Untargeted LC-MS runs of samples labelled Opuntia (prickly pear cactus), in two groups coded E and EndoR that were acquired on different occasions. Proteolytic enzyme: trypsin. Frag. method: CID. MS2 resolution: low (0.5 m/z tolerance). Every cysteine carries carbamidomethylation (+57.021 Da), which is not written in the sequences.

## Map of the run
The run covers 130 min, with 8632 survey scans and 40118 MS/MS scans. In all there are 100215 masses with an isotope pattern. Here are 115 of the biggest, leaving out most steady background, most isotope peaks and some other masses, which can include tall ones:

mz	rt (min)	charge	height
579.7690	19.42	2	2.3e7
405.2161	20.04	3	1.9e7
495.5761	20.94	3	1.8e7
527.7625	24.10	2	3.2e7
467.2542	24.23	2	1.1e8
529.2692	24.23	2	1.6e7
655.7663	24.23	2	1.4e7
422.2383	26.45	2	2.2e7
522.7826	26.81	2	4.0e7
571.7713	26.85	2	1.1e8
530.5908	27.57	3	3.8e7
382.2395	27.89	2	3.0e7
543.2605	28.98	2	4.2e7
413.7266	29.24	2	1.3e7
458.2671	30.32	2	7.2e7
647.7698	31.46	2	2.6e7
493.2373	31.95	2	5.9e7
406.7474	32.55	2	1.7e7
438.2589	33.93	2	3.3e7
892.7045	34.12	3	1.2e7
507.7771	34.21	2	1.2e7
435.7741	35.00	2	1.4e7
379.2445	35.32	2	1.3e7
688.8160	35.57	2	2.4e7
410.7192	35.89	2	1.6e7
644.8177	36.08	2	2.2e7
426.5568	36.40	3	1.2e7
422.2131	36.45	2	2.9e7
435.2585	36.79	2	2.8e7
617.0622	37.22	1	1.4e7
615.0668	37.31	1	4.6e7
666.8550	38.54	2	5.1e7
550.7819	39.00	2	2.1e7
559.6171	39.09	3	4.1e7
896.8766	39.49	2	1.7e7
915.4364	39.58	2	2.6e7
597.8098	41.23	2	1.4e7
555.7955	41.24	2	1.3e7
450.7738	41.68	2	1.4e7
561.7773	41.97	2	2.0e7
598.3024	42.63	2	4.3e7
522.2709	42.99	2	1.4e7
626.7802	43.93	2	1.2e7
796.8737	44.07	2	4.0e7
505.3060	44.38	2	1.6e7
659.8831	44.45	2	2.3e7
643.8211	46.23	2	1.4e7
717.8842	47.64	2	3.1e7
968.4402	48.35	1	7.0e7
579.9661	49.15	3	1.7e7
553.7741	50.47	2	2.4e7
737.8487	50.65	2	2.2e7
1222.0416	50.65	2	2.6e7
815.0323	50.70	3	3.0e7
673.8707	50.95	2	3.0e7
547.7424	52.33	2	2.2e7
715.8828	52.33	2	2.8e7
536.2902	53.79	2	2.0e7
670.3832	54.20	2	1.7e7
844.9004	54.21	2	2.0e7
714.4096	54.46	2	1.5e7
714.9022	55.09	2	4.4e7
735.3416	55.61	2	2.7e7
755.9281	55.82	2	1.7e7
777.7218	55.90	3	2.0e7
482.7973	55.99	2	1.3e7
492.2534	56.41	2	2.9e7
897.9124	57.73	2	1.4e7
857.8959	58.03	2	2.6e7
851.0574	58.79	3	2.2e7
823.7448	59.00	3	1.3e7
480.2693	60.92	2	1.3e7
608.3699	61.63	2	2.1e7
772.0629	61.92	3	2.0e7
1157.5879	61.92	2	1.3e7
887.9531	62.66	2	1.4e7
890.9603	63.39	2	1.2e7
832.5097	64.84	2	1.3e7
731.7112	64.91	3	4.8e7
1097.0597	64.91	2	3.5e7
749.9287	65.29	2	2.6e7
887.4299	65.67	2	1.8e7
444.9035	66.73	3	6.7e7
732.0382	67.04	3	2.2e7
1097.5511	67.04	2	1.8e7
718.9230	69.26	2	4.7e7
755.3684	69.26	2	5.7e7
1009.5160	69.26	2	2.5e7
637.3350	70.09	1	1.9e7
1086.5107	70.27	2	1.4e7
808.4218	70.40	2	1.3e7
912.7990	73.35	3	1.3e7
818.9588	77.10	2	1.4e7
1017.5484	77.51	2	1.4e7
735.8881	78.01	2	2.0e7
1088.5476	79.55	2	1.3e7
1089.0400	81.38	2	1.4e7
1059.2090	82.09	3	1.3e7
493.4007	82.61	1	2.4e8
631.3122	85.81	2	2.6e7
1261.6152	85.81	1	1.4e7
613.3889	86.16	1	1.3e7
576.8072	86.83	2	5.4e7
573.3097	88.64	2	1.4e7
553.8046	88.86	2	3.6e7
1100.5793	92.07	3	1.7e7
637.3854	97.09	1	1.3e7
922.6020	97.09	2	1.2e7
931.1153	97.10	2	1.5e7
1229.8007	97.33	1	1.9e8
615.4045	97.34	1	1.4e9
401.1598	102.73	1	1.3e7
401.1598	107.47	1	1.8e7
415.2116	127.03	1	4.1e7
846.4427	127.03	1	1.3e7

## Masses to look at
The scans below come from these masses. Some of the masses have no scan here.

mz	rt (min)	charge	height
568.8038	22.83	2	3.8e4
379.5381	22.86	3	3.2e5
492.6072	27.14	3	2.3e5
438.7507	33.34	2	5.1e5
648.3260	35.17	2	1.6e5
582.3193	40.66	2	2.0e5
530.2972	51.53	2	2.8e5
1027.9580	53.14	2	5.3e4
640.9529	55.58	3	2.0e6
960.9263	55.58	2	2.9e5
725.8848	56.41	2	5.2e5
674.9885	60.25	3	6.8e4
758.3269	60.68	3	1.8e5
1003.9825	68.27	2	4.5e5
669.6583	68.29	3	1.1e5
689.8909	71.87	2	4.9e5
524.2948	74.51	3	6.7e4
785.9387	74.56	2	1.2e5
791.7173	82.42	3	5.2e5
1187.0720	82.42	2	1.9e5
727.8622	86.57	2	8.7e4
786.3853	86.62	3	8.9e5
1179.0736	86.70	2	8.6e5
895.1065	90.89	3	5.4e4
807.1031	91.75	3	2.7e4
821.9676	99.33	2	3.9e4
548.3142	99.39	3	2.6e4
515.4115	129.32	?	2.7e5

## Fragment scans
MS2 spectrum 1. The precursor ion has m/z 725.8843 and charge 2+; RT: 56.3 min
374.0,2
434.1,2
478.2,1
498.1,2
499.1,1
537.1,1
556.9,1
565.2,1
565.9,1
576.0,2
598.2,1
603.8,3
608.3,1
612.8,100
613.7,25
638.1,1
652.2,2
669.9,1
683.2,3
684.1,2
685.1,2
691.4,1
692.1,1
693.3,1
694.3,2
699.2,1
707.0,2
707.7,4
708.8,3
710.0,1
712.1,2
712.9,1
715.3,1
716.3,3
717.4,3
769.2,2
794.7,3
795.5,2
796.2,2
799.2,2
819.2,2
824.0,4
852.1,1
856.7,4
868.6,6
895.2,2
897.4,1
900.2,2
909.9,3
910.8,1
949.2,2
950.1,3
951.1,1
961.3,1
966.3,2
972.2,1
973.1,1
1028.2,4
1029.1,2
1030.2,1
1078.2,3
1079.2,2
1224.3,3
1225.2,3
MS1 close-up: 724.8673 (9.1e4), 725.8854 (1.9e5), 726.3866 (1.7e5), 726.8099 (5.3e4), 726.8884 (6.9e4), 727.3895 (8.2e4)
Annotation: 712.1 -> y6 | 900.2 -> y8 | 1028.2 -> y10 | 1224.3 -> y12 | 612.8 -> y12^2 | 712.9 -> y6 13C | 1029.1 -> y10 13C
Peptide call: ILPVGATSFSEAMK (0.99)

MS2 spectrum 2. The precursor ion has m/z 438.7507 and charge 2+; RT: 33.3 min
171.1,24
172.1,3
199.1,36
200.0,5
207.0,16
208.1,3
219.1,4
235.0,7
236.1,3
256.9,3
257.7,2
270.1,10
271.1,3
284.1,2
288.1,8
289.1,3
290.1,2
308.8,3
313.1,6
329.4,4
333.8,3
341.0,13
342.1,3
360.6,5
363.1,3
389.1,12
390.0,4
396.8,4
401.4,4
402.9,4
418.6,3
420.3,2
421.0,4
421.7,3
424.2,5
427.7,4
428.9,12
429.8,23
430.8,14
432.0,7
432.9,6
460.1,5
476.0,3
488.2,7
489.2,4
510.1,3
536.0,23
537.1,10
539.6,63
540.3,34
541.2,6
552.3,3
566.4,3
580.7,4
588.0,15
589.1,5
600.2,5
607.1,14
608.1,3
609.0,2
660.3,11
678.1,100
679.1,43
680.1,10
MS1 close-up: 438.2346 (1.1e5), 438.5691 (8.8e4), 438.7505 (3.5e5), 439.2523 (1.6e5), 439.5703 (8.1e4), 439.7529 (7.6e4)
Annotation: 389.1 -> y3 | 536.0 -> y4 | 607.1 -> y5 | 678.1 -> y6 | 199.1 -> b2 | 270.1 -> b3 | 341.0 -> b4 | 488.2 -> b5 | 660.3 -> y6-H2O | 171.1 -> a2 | 429.8 -> prec-H2O^2 | 390.0 -> y3 13C | 537.1 -> y4 13C | 608.1 -> y5 13C | 679.1 -> y6 13C
Peptide call: VVAAFVDR (0.95)

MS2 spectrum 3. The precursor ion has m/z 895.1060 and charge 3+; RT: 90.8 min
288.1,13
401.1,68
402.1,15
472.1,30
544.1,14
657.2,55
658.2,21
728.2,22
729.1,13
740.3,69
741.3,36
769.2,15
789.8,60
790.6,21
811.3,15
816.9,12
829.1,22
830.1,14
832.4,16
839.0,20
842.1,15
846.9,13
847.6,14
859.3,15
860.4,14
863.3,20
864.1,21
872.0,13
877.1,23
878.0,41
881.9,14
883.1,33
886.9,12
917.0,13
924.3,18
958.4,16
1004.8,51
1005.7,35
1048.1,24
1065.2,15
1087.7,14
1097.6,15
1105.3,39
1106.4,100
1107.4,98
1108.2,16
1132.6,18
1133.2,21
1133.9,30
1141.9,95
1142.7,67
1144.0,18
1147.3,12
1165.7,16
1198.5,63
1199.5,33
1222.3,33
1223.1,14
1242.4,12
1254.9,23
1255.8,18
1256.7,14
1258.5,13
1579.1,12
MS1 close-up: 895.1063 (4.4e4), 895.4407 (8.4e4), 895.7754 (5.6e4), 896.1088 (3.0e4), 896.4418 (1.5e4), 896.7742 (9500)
Annotation: 288.1 -> y2 | 401.1 -> y3 | 472.1 -> y4 | 657.2 -> y6 | 728.2 -> y7 | 829.1 -> y8 | 958.4 -> y9 | 1105.3 -> y10 | 769.2 -> y14^2 | 1048.1 -> y20^2 | 1147.3 -> b12 | 740.3 -> b15^2 | 789.8 -> b16^2 | 863.3 -> b17^2 | 1106.4 -> b22^2 | 1141.9 -> b23^2 | 1198.5 -> b24^2 | 1254.9 -> b25^2 | 811.3 -> y8-H2O | 924.3 -> y17-H2O^2 | 1004.8 -> b20-H2O^2 | 1097.6 -> b22-H2O^2 | 402.1 -> y3 13C | 658.2 -> y6 13C | 729.1 -> y7 13C | 830.1 -> y8 13C
Peptide call: FALADAGDGVDDANFVFETANAAILR (0.90)

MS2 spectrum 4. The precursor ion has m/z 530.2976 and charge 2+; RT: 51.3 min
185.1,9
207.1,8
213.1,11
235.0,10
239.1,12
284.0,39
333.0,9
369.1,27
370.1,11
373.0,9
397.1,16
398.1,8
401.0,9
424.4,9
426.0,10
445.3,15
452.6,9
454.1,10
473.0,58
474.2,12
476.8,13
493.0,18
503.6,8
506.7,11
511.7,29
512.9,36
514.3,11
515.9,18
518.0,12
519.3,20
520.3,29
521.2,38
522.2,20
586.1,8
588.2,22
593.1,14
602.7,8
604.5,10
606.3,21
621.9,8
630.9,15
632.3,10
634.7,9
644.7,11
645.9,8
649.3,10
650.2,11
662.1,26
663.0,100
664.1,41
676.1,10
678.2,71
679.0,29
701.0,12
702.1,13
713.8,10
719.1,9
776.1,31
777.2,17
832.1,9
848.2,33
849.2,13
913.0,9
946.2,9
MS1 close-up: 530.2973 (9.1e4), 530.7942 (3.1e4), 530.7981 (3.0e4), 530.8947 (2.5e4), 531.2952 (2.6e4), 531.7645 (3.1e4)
Annotation: 333.0 -> y3 | 493.0 -> y4 | 663.0 -> y6 | 776.1 -> y7 | 445.3 -> y8^2 | 946.2 -> y9 | 284.0 -> b3 | 397.1 -> b4 | 454.1 -> b5 | 369.1 -> a4 | 521.2 -> prec-H2O^2 | 664.1 -> y6 13C | 777.2 -> y7 13C
Peptide call: IGLLGLCGEK (0.99)

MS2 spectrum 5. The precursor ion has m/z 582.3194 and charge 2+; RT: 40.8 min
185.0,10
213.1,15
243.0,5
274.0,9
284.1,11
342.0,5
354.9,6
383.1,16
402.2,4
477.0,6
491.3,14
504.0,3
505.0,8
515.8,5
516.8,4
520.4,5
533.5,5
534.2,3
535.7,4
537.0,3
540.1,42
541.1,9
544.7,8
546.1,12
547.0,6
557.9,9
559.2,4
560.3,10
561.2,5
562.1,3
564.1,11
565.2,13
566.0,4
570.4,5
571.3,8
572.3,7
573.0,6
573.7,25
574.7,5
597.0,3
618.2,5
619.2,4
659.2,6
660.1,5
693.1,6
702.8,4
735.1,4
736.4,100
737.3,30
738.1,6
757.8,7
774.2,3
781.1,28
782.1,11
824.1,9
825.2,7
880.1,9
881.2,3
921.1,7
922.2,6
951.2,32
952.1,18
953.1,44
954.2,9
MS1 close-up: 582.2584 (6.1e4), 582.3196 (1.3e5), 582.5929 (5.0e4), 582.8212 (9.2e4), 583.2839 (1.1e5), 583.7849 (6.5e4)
Annotation: 505.0 -> y4 | 618.2 -> y5 | 781.1 -> y6 | 880.1 -> y7 | 951.2 -> y8 | 213.1 -> b2 | 284.1 -> b3 | 383.1 -> b4 | 546.1 -> b5 | 659.2 -> b6 | 774.2 -> b7 | 243.0 -> y2-H2O | 185.0 -> a2 | 547.0 -> b5 13C | 782.1 -> y6 13C | 881.2 -> y7 13C | 952.1 -> y8 13C
Peptide call: VIAVYIDENK (0.99)

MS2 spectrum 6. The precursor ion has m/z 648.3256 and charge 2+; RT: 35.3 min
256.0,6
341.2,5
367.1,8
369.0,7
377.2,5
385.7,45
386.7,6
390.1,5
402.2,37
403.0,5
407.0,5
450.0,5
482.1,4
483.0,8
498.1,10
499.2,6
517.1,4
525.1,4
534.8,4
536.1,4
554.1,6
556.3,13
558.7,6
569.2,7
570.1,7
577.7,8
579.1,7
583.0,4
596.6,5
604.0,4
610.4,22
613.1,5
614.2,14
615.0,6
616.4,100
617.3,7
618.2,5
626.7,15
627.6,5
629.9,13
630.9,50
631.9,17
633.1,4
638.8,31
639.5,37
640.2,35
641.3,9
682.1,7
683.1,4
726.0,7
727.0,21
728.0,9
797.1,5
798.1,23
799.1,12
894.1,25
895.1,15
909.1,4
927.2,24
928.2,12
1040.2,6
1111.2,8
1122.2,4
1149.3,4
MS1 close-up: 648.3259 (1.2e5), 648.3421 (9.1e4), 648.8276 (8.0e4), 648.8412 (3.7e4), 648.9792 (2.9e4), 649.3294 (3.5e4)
Annotation: 367.1 -> y3 | 482.1 -> y4 | 583.0 -> y5 | 640.2 -> y6 | 727.0 -> y7 | 798.1 -> y8 | 927.2 -> y9 | 1040.2 -> y10 | 1111.2 -> y11 | 556.3 -> y11^2 | 256.0 -> b3 | 369.0 -> b4 | 498.1 -> b5 | 569.2 -> b6 | 1149.3 -> b12 | 341.2 -> a4 | 639.5 -> prec-H2O^2 | 641.3 -> y6 13C | 728.0 -> y7 13C | 799.1 -> y8 13C | 928.2 -> y9 13C
Peptide call: LAALEASGTDGYK (0.99)

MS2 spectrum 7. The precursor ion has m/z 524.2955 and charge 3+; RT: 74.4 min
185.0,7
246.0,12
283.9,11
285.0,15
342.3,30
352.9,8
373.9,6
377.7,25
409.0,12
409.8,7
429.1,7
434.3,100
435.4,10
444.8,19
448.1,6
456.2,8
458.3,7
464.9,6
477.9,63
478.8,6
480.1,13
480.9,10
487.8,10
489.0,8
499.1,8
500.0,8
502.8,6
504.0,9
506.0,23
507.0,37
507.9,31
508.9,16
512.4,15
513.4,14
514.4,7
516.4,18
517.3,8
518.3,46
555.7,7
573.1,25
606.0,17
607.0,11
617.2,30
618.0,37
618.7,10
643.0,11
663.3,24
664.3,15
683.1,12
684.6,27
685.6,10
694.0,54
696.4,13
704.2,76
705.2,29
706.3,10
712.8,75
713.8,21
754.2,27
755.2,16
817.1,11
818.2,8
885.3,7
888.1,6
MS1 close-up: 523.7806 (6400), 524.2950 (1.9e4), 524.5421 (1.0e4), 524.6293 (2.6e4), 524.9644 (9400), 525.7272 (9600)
Annotation: 246.0 -> y2 | 617.2 -> y5 | 704.2 -> y6 | 409.0 -> y7^2 | 444.8 -> y8^2 | 480.1 -> y9^2 | 694.0 -> y13^2 | 185.0 -> b2 | 499.1 -> b5 | 683.1 -> b7 | 342.3 -> b7^2 | 754.2 -> b8 | 377.7 -> b8^2 | 434.3 -> b9^2 | 477.9 -> b10^2 | 663.3 -> b13^2 | 712.8 -> b14^2 | 518.3 -> prec-H2O^3 | 705.2 -> y6 13C | 755.2 -> b8 13C
Peptide call: ALDAQIAALSEEIVK (0.99)

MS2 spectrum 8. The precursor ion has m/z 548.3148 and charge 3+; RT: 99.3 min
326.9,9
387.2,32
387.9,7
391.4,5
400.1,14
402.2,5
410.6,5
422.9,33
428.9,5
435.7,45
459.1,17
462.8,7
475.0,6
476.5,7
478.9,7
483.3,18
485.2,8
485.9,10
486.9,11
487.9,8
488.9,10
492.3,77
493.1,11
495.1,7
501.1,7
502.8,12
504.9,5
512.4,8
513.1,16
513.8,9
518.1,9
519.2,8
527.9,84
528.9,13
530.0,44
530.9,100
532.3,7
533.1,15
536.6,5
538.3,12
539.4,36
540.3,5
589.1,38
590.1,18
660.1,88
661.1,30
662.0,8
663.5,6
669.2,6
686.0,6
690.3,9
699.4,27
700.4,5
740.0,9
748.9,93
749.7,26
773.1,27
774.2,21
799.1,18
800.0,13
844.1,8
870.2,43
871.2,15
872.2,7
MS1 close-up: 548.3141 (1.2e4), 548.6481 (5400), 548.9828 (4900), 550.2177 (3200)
Annotation: 589.1 -> y5 | 660.1 -> y6 | 773.1 -> y7 | 387.2 -> y7^2 | 844.1 -> y8 | 422.9 -> y8^2 | 485.9 -> b5 | 400.1 -> b8^2 | 870.2 -> b9 | 435.7 -> b9^2 | 492.3 -> b10^2 | 527.9 -> b11^2 | 699.4 -> b14^2 | 748.9 -> b15^2 | 483.3 -> b10-H2O^2 | 690.3 -> b14-H2O^2 | 590.1 -> y5 13C | 661.1 -> y6 13C | 871.2 -> b9 13C
Peptide call: VGTLDSLLALADDLVK (0.90)

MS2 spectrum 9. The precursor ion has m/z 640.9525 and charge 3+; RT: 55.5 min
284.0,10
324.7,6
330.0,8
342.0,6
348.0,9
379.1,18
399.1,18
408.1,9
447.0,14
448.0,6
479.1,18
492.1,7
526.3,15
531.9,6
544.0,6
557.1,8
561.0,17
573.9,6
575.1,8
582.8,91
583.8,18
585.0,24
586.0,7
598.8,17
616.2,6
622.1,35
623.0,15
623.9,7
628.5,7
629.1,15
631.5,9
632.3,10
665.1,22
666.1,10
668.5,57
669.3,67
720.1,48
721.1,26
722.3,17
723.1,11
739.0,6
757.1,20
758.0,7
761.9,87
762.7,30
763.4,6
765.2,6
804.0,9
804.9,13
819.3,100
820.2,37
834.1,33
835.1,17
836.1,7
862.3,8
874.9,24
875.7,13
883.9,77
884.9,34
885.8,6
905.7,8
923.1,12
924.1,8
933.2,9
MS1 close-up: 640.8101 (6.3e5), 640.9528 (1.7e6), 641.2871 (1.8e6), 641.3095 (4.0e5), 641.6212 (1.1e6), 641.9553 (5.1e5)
Annotation: 408.1 -> y3 | 479.1 -> y4 | 665.1 -> y5 | 923.1 -> y7 | 526.3 -> y8^2 | 582.8 -> y9^2 | 669.3 -> y11^2 | 761.9 -> y12^2 | 819.3 -> y13^2 | 883.9 -> y14^2 | 622.1 -> y15^3 | 284.0 -> b3 | 399.1 -> b4 | 585.0 -> b5 | 757.1 -> b7 | 629.1 -> b11^2 | 874.9 -> y14-H2O^2 | 557.1 -> a5 | 586.0 -> b5 13C | 666.1 -> y5 13C | 758.0 -> b7 13C | 924.1 -> y7 13C
Peptide call: GPEDWGDLKEEWATCK (0.99)

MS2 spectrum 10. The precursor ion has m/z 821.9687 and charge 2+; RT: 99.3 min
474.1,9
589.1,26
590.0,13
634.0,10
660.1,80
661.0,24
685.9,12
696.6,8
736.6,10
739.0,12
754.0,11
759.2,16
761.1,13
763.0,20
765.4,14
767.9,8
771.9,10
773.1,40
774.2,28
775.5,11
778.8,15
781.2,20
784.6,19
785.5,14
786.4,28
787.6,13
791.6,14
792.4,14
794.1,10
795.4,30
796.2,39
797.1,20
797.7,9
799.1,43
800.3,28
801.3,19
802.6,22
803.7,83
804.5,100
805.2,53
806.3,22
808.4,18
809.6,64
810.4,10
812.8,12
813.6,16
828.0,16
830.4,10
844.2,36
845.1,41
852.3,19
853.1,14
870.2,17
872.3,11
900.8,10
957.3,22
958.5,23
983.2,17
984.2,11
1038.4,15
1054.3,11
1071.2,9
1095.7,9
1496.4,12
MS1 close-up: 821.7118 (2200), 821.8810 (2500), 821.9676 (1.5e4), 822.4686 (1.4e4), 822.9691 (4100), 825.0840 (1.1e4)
Same neutral mass as scan 8, at another charge and at about the same time. Recurring here: that scan's b9, y5, y6, y7 and y8.
Annotation: 474.1 -> y4 | 589.1 -> y5 | 660.1 -> y6 | 773.1 -> y7 | 844.2 -> y8 | 957.3 -> y9 | 870.2 -> b9 | 1054.3 -> b11 | 781.2 -> b8-H2O | 852.3 -> b9-H2O | 812.8 -> prec-H2O^2 | 590.0 -> y5 13C | 661.0 -> y6 13C
Peptide call: VGTLDSLLALADDLVK (0.90)

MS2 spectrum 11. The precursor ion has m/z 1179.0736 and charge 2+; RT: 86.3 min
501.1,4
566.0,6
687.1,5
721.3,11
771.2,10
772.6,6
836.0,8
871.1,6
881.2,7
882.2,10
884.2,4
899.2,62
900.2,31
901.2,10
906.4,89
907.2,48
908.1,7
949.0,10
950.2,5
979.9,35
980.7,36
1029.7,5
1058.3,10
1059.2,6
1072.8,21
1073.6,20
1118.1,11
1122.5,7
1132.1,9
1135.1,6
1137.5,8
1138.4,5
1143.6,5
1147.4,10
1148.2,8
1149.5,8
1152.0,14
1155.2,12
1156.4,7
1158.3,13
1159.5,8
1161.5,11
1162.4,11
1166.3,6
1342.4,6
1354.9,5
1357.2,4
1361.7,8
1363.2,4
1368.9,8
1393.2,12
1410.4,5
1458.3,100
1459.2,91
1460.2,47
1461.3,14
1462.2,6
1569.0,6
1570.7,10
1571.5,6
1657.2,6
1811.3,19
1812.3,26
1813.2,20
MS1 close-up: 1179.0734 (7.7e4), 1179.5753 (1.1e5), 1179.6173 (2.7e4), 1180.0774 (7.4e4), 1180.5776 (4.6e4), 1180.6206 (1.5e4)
Annotation: 721.3 -> y7 | 836.0 -> y8 | 949.0 -> y9 | 1458.3 -> y13 | 906.4 -> y17^2 | 979.9 -> y18^2 | 1072.8 -> y19^2 | 1122.5 -> y20^2 | 771.2 -> b7 | 899.2 -> b8 | 1118.1 -> y10-NH3 | 881.2 -> b8-H2O | 882.2 -> b8-NH3 | 871.1 -> a8 | 900.2 -> b8 13C | 950.2 -> y9 13C | 1459.2 -> y13 13C
Peptide call: LVWFPGAQPPEWLDGSMVGDR (0.99)

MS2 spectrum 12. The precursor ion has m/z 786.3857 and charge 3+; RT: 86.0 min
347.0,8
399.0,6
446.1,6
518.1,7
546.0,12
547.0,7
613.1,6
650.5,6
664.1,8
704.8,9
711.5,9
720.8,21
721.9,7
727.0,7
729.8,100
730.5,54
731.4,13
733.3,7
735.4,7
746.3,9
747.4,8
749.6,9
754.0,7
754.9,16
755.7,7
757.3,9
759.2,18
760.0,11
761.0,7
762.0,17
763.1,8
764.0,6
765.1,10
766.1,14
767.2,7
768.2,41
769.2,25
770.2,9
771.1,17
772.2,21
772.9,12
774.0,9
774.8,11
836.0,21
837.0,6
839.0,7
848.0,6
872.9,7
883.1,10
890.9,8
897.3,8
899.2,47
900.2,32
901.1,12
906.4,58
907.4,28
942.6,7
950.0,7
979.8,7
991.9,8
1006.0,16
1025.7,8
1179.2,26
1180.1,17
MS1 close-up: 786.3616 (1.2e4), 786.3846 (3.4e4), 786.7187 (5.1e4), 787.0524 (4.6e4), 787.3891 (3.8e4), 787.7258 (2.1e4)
The same neutral mass as scan 11, at another charge and at about the same time. Shared peaks include that scan's b7, b8, y8, y17^2 and y18^2.
Annotation: 347.0 -> y3 | 446.1 -> y4 | 664.1 -> y6 | 836.0 -> y8 | 729.8 -> y13^2 | 906.4 -> y17^2 | 979.8 -> y18^2 | 399.0 -> b3 | 546.0 -> b4 | 771.1 -> b7 | 899.2 -> b8 | 704.8 -> b12^2 | 890.9 -> b16^2 | 1006.0 -> b18^2 | 518.1 -> a4 | 837.0 -> y8 13C | 900.2 -> b8 13C
Peptide call: LVWFPGAQPPEWLDGSMVGDR (0.90)

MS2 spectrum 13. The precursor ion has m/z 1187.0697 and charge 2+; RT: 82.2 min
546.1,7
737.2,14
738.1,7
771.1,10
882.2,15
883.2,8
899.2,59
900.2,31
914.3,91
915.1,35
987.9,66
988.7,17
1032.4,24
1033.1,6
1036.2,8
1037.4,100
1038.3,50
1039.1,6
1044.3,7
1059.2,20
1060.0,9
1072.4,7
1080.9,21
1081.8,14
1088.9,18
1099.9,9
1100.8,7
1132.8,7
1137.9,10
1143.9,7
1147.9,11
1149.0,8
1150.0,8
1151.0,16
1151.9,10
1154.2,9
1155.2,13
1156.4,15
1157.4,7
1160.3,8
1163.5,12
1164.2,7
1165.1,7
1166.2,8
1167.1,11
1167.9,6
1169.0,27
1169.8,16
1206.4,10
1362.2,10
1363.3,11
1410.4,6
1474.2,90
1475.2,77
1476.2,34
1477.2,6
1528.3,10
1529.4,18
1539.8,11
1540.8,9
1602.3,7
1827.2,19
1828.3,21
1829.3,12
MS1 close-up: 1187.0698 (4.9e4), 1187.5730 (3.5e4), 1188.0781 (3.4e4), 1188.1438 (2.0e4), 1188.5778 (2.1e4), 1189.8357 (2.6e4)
Against scan 12, the neutral mass is about 15.99 Da heavier. Recurring here: that scan's b4, b7 and b8. Moved by the same mass, divided by the ion's charge: that scan's y17^2 to 914.3, y18^2 to 987.9.
Annotation: 737.2 -> y7 | 1474.2 -> y13 | 914.3 -> y17^2 | 987.9 -> y18^2 | 1080.9 -> y19^2 | 546.1 -> b4 | 771.1 -> b7 | 899.2 -> b8 | 882.2 -> b8-NH3 | 738.1 -> y7 13C | 883.2 -> b8-NH3 13C | 900.2 -> b8 13C | 1475.2 -> y13 13C
Peptide call: LVWFPGAQPPEWLDGSM[Oxidation]VGDR (0.90)

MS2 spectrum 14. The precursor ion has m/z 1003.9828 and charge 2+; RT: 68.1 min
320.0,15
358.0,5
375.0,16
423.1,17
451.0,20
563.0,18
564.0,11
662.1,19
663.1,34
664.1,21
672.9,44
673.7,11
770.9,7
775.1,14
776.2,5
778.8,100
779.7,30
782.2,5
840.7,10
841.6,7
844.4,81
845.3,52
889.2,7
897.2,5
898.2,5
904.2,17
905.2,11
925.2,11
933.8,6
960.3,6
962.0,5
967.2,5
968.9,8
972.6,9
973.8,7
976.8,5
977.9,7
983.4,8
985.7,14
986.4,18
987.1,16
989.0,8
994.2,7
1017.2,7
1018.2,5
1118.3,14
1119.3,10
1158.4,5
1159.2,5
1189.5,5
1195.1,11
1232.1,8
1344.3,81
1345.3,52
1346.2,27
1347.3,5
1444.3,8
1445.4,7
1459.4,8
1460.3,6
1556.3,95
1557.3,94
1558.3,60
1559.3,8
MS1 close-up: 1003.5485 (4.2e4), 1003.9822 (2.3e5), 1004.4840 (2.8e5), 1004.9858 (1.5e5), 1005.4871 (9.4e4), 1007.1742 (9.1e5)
Annotation: 563.0 -> y5 | 662.1 -> y6 | 775.1 -> y7 | 904.2 -> y8 | 1017.2 -> y9 | 1118.3 -> y10 | 1344.3 -> y12 | 672.9 -> y12^2 | 1459.4 -> y13 | 778.8 -> y14^2 | 844.4 -> y15^2 | 320.0 -> b3 | 451.0 -> b4 | 663.1 -> b6 | 889.2 -> b8 | 1444.3 -> b13 | 423.1 -> a4 | 776.2 -> y7 13C | 905.2 -> y8 13C | 1018.2 -> y9 13C | 1119.3 -> y10 13C | 1445.4 -> b13 13C | 1460.3 -> y13 13C
Peptide call: YGVMPDPETLEIVNCAAK (0.99)

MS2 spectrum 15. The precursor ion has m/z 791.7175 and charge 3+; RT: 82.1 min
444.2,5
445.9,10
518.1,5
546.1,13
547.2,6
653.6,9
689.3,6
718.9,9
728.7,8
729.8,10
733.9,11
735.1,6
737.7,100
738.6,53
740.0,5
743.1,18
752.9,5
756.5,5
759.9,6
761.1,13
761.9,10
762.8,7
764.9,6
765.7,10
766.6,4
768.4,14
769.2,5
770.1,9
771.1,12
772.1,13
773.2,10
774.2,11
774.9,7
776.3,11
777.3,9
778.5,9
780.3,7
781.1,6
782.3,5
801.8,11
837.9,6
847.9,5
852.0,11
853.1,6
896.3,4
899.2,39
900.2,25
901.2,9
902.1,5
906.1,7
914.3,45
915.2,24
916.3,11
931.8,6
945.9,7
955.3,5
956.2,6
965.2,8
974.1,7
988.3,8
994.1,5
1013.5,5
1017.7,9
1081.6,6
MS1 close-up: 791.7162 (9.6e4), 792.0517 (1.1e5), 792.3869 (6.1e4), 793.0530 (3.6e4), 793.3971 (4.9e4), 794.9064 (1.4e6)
Same neutral mass as scan 13, in a different charge state and at about the same time. The peaks in common include scan 13's b4, b7, b8 and y17^2.
Annotation: 445.9 -> y4 | 852.0 -> y8 | 965.2 -> y9 | 737.7 -> y13^2 | 801.8 -> y14^2 | 914.3 -> y17^2 | 546.1 -> b4 | 771.1 -> b7 | 899.2 -> b8 | 761.1 -> b13^2 | 728.7 -> y13-H2O^2 | 518.1 -> a4 | 853.1 -> y8 13C | 900.2 -> b8 13C
Peptide call: LVWFPGAQPPEWLDGSM[Oxidation]VGDR (0.90)

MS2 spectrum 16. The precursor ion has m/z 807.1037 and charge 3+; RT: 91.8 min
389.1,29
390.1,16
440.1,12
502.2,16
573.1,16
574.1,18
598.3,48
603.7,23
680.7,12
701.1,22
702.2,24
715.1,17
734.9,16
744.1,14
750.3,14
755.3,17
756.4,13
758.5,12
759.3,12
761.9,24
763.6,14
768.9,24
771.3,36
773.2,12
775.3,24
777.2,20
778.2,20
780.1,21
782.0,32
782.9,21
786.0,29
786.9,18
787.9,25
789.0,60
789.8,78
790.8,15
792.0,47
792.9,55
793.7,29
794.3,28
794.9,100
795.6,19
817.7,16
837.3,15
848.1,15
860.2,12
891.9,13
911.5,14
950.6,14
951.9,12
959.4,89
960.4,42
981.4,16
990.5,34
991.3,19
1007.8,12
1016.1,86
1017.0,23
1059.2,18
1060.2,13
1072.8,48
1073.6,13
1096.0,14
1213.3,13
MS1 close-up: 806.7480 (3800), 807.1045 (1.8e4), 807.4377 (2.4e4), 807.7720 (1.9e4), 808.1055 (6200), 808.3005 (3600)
Annotation: 389.1 -> y3 | 502.2 -> y4 | 573.1 -> y5 | 701.1 -> y6 | 1059.2 -> y10 | 789.0 -> y15^2 | 911.5 -> y18^2 | 990.5 -> y20^2 | 440.1 -> b5 | 598.3 -> b7 | 680.7 -> b15^2 | 782.0 -> b17^2 | 959.4 -> b21^2 | 1016.1 -> b22^2 | 1072.8 -> b23^2 | 1060.2 -> y10 13C
Peptide call: AGVLVGTGMGGLTVFSDGVQALIEK (0.90)

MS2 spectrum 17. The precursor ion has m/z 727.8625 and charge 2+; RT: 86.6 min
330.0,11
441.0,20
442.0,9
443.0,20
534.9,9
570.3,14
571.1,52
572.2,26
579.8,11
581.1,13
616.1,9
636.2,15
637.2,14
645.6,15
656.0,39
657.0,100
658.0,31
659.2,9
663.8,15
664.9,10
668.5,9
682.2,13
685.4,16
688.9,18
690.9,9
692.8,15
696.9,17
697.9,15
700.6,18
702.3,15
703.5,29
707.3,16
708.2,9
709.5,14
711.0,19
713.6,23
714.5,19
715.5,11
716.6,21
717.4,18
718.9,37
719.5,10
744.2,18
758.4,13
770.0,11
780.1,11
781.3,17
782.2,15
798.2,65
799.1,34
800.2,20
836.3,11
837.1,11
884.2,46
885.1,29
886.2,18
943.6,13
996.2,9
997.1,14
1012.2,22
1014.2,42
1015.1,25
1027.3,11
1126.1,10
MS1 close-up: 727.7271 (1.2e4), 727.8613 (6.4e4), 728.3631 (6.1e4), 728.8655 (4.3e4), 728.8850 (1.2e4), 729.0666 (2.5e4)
Annotation: 441.0 -> y3 | 657.0 -> y5 | 770.0 -> y6 | 884.2 -> y7 | 1012.2 -> y8 | 330.0 -> b3 | 443.0 -> b4 | 571.1 -> b5 | 798.2 -> b7 | 1014.2 -> b9 | 780.1 -> b7-H2O | 996.2 -> b9-H2O | 718.9 -> prec-H2O^2 | 572.2 -> b5 13C | 658.0 -> y5 13C | 799.1 -> b7 13C | 1015.1 -> b9 13C
Peptide call: SEILQNLSEFQF (0.99)

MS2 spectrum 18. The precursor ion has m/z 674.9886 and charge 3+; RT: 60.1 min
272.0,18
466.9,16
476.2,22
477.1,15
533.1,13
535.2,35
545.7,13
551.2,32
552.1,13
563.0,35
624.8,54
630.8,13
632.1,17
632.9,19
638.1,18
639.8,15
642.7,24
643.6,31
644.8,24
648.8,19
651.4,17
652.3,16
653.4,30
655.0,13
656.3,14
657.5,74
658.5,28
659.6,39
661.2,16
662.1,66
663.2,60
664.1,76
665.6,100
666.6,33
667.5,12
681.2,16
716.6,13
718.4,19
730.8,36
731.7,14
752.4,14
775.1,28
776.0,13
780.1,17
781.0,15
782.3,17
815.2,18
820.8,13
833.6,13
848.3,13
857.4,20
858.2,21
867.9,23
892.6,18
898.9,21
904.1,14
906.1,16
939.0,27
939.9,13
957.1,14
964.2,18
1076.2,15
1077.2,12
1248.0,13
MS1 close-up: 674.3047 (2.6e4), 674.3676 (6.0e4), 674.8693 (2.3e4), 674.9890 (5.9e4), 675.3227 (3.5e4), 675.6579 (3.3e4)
Against scan 14, the neutral mass is about 15.99 Da heavier. Shared peaks include scan 14's y5, y6, y7 and y8. Shifted by that mass: scan 14's b4 to 466.9.
Annotation: 563.0 -> y5 | 662.1 -> y6 | 775.1 -> y7 | 904.1 -> y8 | 466.9 -> b4 | 681.2 -> b12^2 | 867.9 -> b15^2 | 939.0 -> b17^2 | 272.0 -> y3-NH3 | 624.8 -> b11^2 or y11^2 | 730.8 -> b13^2 or y13^2 | 776.0 -> y7 13C
Peptide call: YGVM[Oxidation]PDPETLEIVNCAAK (0.90)

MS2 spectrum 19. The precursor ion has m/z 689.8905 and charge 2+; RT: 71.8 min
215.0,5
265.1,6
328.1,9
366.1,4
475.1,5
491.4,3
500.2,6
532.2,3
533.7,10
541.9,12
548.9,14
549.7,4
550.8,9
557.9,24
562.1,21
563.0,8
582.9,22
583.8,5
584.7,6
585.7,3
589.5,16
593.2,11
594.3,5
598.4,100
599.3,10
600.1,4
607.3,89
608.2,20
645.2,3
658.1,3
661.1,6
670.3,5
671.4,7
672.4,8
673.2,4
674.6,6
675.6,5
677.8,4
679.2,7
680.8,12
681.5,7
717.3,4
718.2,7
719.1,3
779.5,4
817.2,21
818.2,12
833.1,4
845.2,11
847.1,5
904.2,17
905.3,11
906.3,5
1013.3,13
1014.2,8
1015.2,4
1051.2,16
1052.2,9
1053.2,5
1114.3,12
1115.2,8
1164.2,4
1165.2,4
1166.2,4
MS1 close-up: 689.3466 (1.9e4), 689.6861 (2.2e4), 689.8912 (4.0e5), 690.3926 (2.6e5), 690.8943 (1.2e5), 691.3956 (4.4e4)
Annotation: 265.1 -> y2 | 366.1 -> y3 | 562.1 -> y5 | 718.2 -> y6 | 847.1 -> y7 | 904.2 -> y8 | 1051.2 -> y9 | 1164.2 -> y10 | 582.9 -> y10^2 | 215.0 -> b2 | 328.1 -> b3 | 475.1 -> b4 | 532.2 -> b5 | 661.1 -> b6 | 817.2 -> b7 | 1013.3 -> b9 | 1114.3 -> b10 | 607.3 -> b11^2 | 598.4 -> b11-H2O^2 | 680.8 -> prec-H2O^2 | 563.0 -> y5 13C | 719.1 -> y6 13C | 818.2 -> b7 13C | 905.3 -> y8 13C | 1014.2 -> b9 13C | 1052.2 -> y9 13C | 1115.2 -> b10 13C
Peptide call: TLLFGERPVTVF (0.99)

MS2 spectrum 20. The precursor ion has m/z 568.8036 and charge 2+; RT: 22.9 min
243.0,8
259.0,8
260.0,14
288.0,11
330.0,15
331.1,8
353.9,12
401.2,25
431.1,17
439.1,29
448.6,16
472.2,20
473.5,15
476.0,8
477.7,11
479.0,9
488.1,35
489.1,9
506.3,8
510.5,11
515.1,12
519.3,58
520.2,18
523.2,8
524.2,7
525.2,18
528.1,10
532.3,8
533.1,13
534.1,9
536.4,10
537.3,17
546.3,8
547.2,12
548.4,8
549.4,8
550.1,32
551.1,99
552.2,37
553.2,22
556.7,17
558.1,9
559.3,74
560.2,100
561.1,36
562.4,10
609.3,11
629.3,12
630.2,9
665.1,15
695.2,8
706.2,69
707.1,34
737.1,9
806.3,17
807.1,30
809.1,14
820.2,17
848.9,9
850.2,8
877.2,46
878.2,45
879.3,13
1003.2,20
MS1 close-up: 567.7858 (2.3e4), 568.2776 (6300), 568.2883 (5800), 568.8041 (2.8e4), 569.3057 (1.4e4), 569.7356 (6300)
Annotation: 288.0 -> y2 | 401.2 -> y3 | 472.2 -> y4 | 609.3 -> y5 | 706.2 -> y6 | 820.2 -> y7 | 877.2 -> y8 | 439.1 -> y8^2 | 519.3 -> y9^2 | 260.0 -> b2 | 431.1 -> b4 | 528.1 -> b5 | 665.1 -> b6 | 243.0 -> b2-NH3 | 707.1 -> y6 13C
Peptide call: VCGNPHAIIR (0.99)

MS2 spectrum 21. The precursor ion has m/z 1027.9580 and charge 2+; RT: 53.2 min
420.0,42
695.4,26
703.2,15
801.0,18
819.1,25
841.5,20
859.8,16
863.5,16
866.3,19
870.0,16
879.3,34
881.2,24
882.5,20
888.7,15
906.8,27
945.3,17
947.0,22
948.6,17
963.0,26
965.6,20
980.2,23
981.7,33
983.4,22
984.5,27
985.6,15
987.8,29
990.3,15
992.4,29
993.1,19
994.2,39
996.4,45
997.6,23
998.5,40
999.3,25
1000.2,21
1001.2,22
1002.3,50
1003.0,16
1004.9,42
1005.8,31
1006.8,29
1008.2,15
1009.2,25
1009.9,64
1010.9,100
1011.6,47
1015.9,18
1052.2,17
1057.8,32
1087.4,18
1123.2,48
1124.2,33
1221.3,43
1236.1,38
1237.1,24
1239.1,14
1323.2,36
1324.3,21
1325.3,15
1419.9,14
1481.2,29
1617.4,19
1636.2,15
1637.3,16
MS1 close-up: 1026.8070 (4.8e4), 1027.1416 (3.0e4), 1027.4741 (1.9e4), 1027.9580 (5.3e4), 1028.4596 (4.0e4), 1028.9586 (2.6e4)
Annotation: 420.0 -> y4 | 963.0 -> y9 | 1123.2 -> y10 | 1236.1 -> y11 | 1323.2 -> y12 | 1481.2 -> y14 | 906.8 -> y17^2 | 819.1 -> b8 | 801.0 -> b8-H2O | 1617.4 -> b15-H2O | 1124.2 -> y10 13C | 1237.1 -> y11 13C | 1324.3 -> y12 13C
Peptide call: Q[Deamidated]LDSESASLCDDSLISADK (0.50)

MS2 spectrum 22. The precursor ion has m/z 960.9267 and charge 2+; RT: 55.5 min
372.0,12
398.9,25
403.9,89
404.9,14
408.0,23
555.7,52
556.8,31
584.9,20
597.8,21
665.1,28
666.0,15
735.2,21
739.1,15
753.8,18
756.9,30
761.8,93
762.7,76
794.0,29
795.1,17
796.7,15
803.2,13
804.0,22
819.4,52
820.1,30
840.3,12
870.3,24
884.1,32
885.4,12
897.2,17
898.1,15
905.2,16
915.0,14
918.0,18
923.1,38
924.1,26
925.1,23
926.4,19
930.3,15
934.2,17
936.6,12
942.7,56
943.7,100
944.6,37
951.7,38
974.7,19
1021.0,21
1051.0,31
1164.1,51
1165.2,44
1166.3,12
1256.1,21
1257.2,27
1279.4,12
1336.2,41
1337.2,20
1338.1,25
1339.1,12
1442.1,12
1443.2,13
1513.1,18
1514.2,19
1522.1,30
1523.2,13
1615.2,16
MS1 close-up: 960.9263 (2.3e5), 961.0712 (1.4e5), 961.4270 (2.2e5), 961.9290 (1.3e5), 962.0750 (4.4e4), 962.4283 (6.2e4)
Same neutral mass as scan 9, in a different charge state and at about the same time. The peaks in common include that scan's b5, b7, y3, y5, y7, y12^2, y13^2 and y14^2.
Annotation: 408.0 -> y3 | 665.1 -> y5 | 794.0 -> y6 | 923.1 -> y7 | 1051.0 -> y8 | 1164.1 -> y9 | 1279.4 -> y10 | 1336.2 -> y11 | 761.8 -> y12^2 | 819.4 -> y13^2 | 884.1 -> y14^2 | 398.9 -> b4 | 584.9 -> b5 | 756.9 -> b7 | 1256.1 -> b11 | 1442.1 -> b12 | 739.1 -> b7-H2O | 951.7 -> prec-H2O^2 | 666.0 -> y5 13C | 795.1 -> y6 13C | 924.1 -> y7 13C | 1165.2 -> y9 13C | 1337.2 -> y11 13C | 1443.2 -> b12 13C
Peptide call: GPEDWGDLKEEWATCK (0.99)

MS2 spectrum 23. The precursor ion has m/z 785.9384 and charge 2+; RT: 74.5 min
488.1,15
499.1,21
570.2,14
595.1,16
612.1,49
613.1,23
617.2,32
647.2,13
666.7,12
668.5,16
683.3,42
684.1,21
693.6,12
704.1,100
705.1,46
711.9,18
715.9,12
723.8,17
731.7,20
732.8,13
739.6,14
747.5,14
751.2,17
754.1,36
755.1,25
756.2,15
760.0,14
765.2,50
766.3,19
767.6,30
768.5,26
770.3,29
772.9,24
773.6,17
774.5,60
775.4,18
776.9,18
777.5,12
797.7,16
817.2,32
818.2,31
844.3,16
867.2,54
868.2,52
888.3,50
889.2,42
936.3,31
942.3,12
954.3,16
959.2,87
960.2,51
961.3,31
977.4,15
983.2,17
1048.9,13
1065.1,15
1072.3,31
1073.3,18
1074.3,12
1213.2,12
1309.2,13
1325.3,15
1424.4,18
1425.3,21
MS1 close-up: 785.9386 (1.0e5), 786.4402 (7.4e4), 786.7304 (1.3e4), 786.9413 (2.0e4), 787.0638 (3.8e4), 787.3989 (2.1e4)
Same neutral mass as scan 7, at another charge and at about the same time. Recurring here: that scan's b5, b7, b8, y5, y6 and y13^2.
Annotation: 488.1 -> y4 | 617.2 -> y5 | 704.1 -> y6 | 817.2 -> y7 | 888.3 -> y8 | 959.2 -> y9 | 1072.3 -> y10 | 693.6 -> y13^2 | 499.1 -> b5 | 612.1 -> b6 | 683.3 -> b7 | 754.1 -> b8 | 867.2 -> b9 | 954.3 -> b10 | 1325.3 -> b13 | 1424.4 -> b14 | 942.3 -> y9-NH3 | 595.1 -> b6-NH3 | 936.3 -> b10-H2O | 776.9 -> prec-H2O^2 | 613.1 -> b6 13C | 684.1 -> b7 13C | 705.1 -> y6 13C | 960.2 -> y9 13C | 1073.3 -> y10 13C
Peptide call: ALDAQIAALSEEIVK (0.99)

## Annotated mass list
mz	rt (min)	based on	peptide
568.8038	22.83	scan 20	VCGNPHAIIR
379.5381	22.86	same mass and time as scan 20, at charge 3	VCGNPHAIIR
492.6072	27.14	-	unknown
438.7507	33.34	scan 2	VVAAFVDR
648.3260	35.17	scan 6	LAALEASGTDGYK
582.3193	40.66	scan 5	VIAVYIDENK
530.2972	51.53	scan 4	IGLLGLCGEK
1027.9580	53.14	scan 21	Q[Deamidated]LDSESASLCDDSLISADK (uncertain)
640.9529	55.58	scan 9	GPEDWGDLKEEWATCK
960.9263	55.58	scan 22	GPEDWGDLKEEWATCK
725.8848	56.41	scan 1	ILPVGATSFSEAMK
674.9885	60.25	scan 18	YGVM[Oxidation]PDPETLEIVNCAAK
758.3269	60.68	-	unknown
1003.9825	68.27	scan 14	YGVMPDPETLEIVNCAAK
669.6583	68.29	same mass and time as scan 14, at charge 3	YGVMPDPETLEIVNCAAK
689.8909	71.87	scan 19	TLLFGERPVTVF
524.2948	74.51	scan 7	ALDAQIAALSEEIVK
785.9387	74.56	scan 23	ALDAQIAALSEEIVK
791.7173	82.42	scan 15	LVWFPGAQPPEWLDGSM[Oxidation]VGDR
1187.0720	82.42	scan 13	LVWFPGAQPPEWLDGSM[Oxidation]VGDR
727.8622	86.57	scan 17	SEILQNLSEFQF
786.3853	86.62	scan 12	LVWFPGAQPPEWLDGSMVGDR
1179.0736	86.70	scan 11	LVWFPGAQPPEWLDGSMVGDR
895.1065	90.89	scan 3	FALADAGDGVDDANFVFETANAAILR
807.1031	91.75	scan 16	AGVLVGTGMGGLTVFSDGVQALIEK
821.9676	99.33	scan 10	VGTLDSLLALADDLVK
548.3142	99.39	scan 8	VGTLDSLLALADDLVK
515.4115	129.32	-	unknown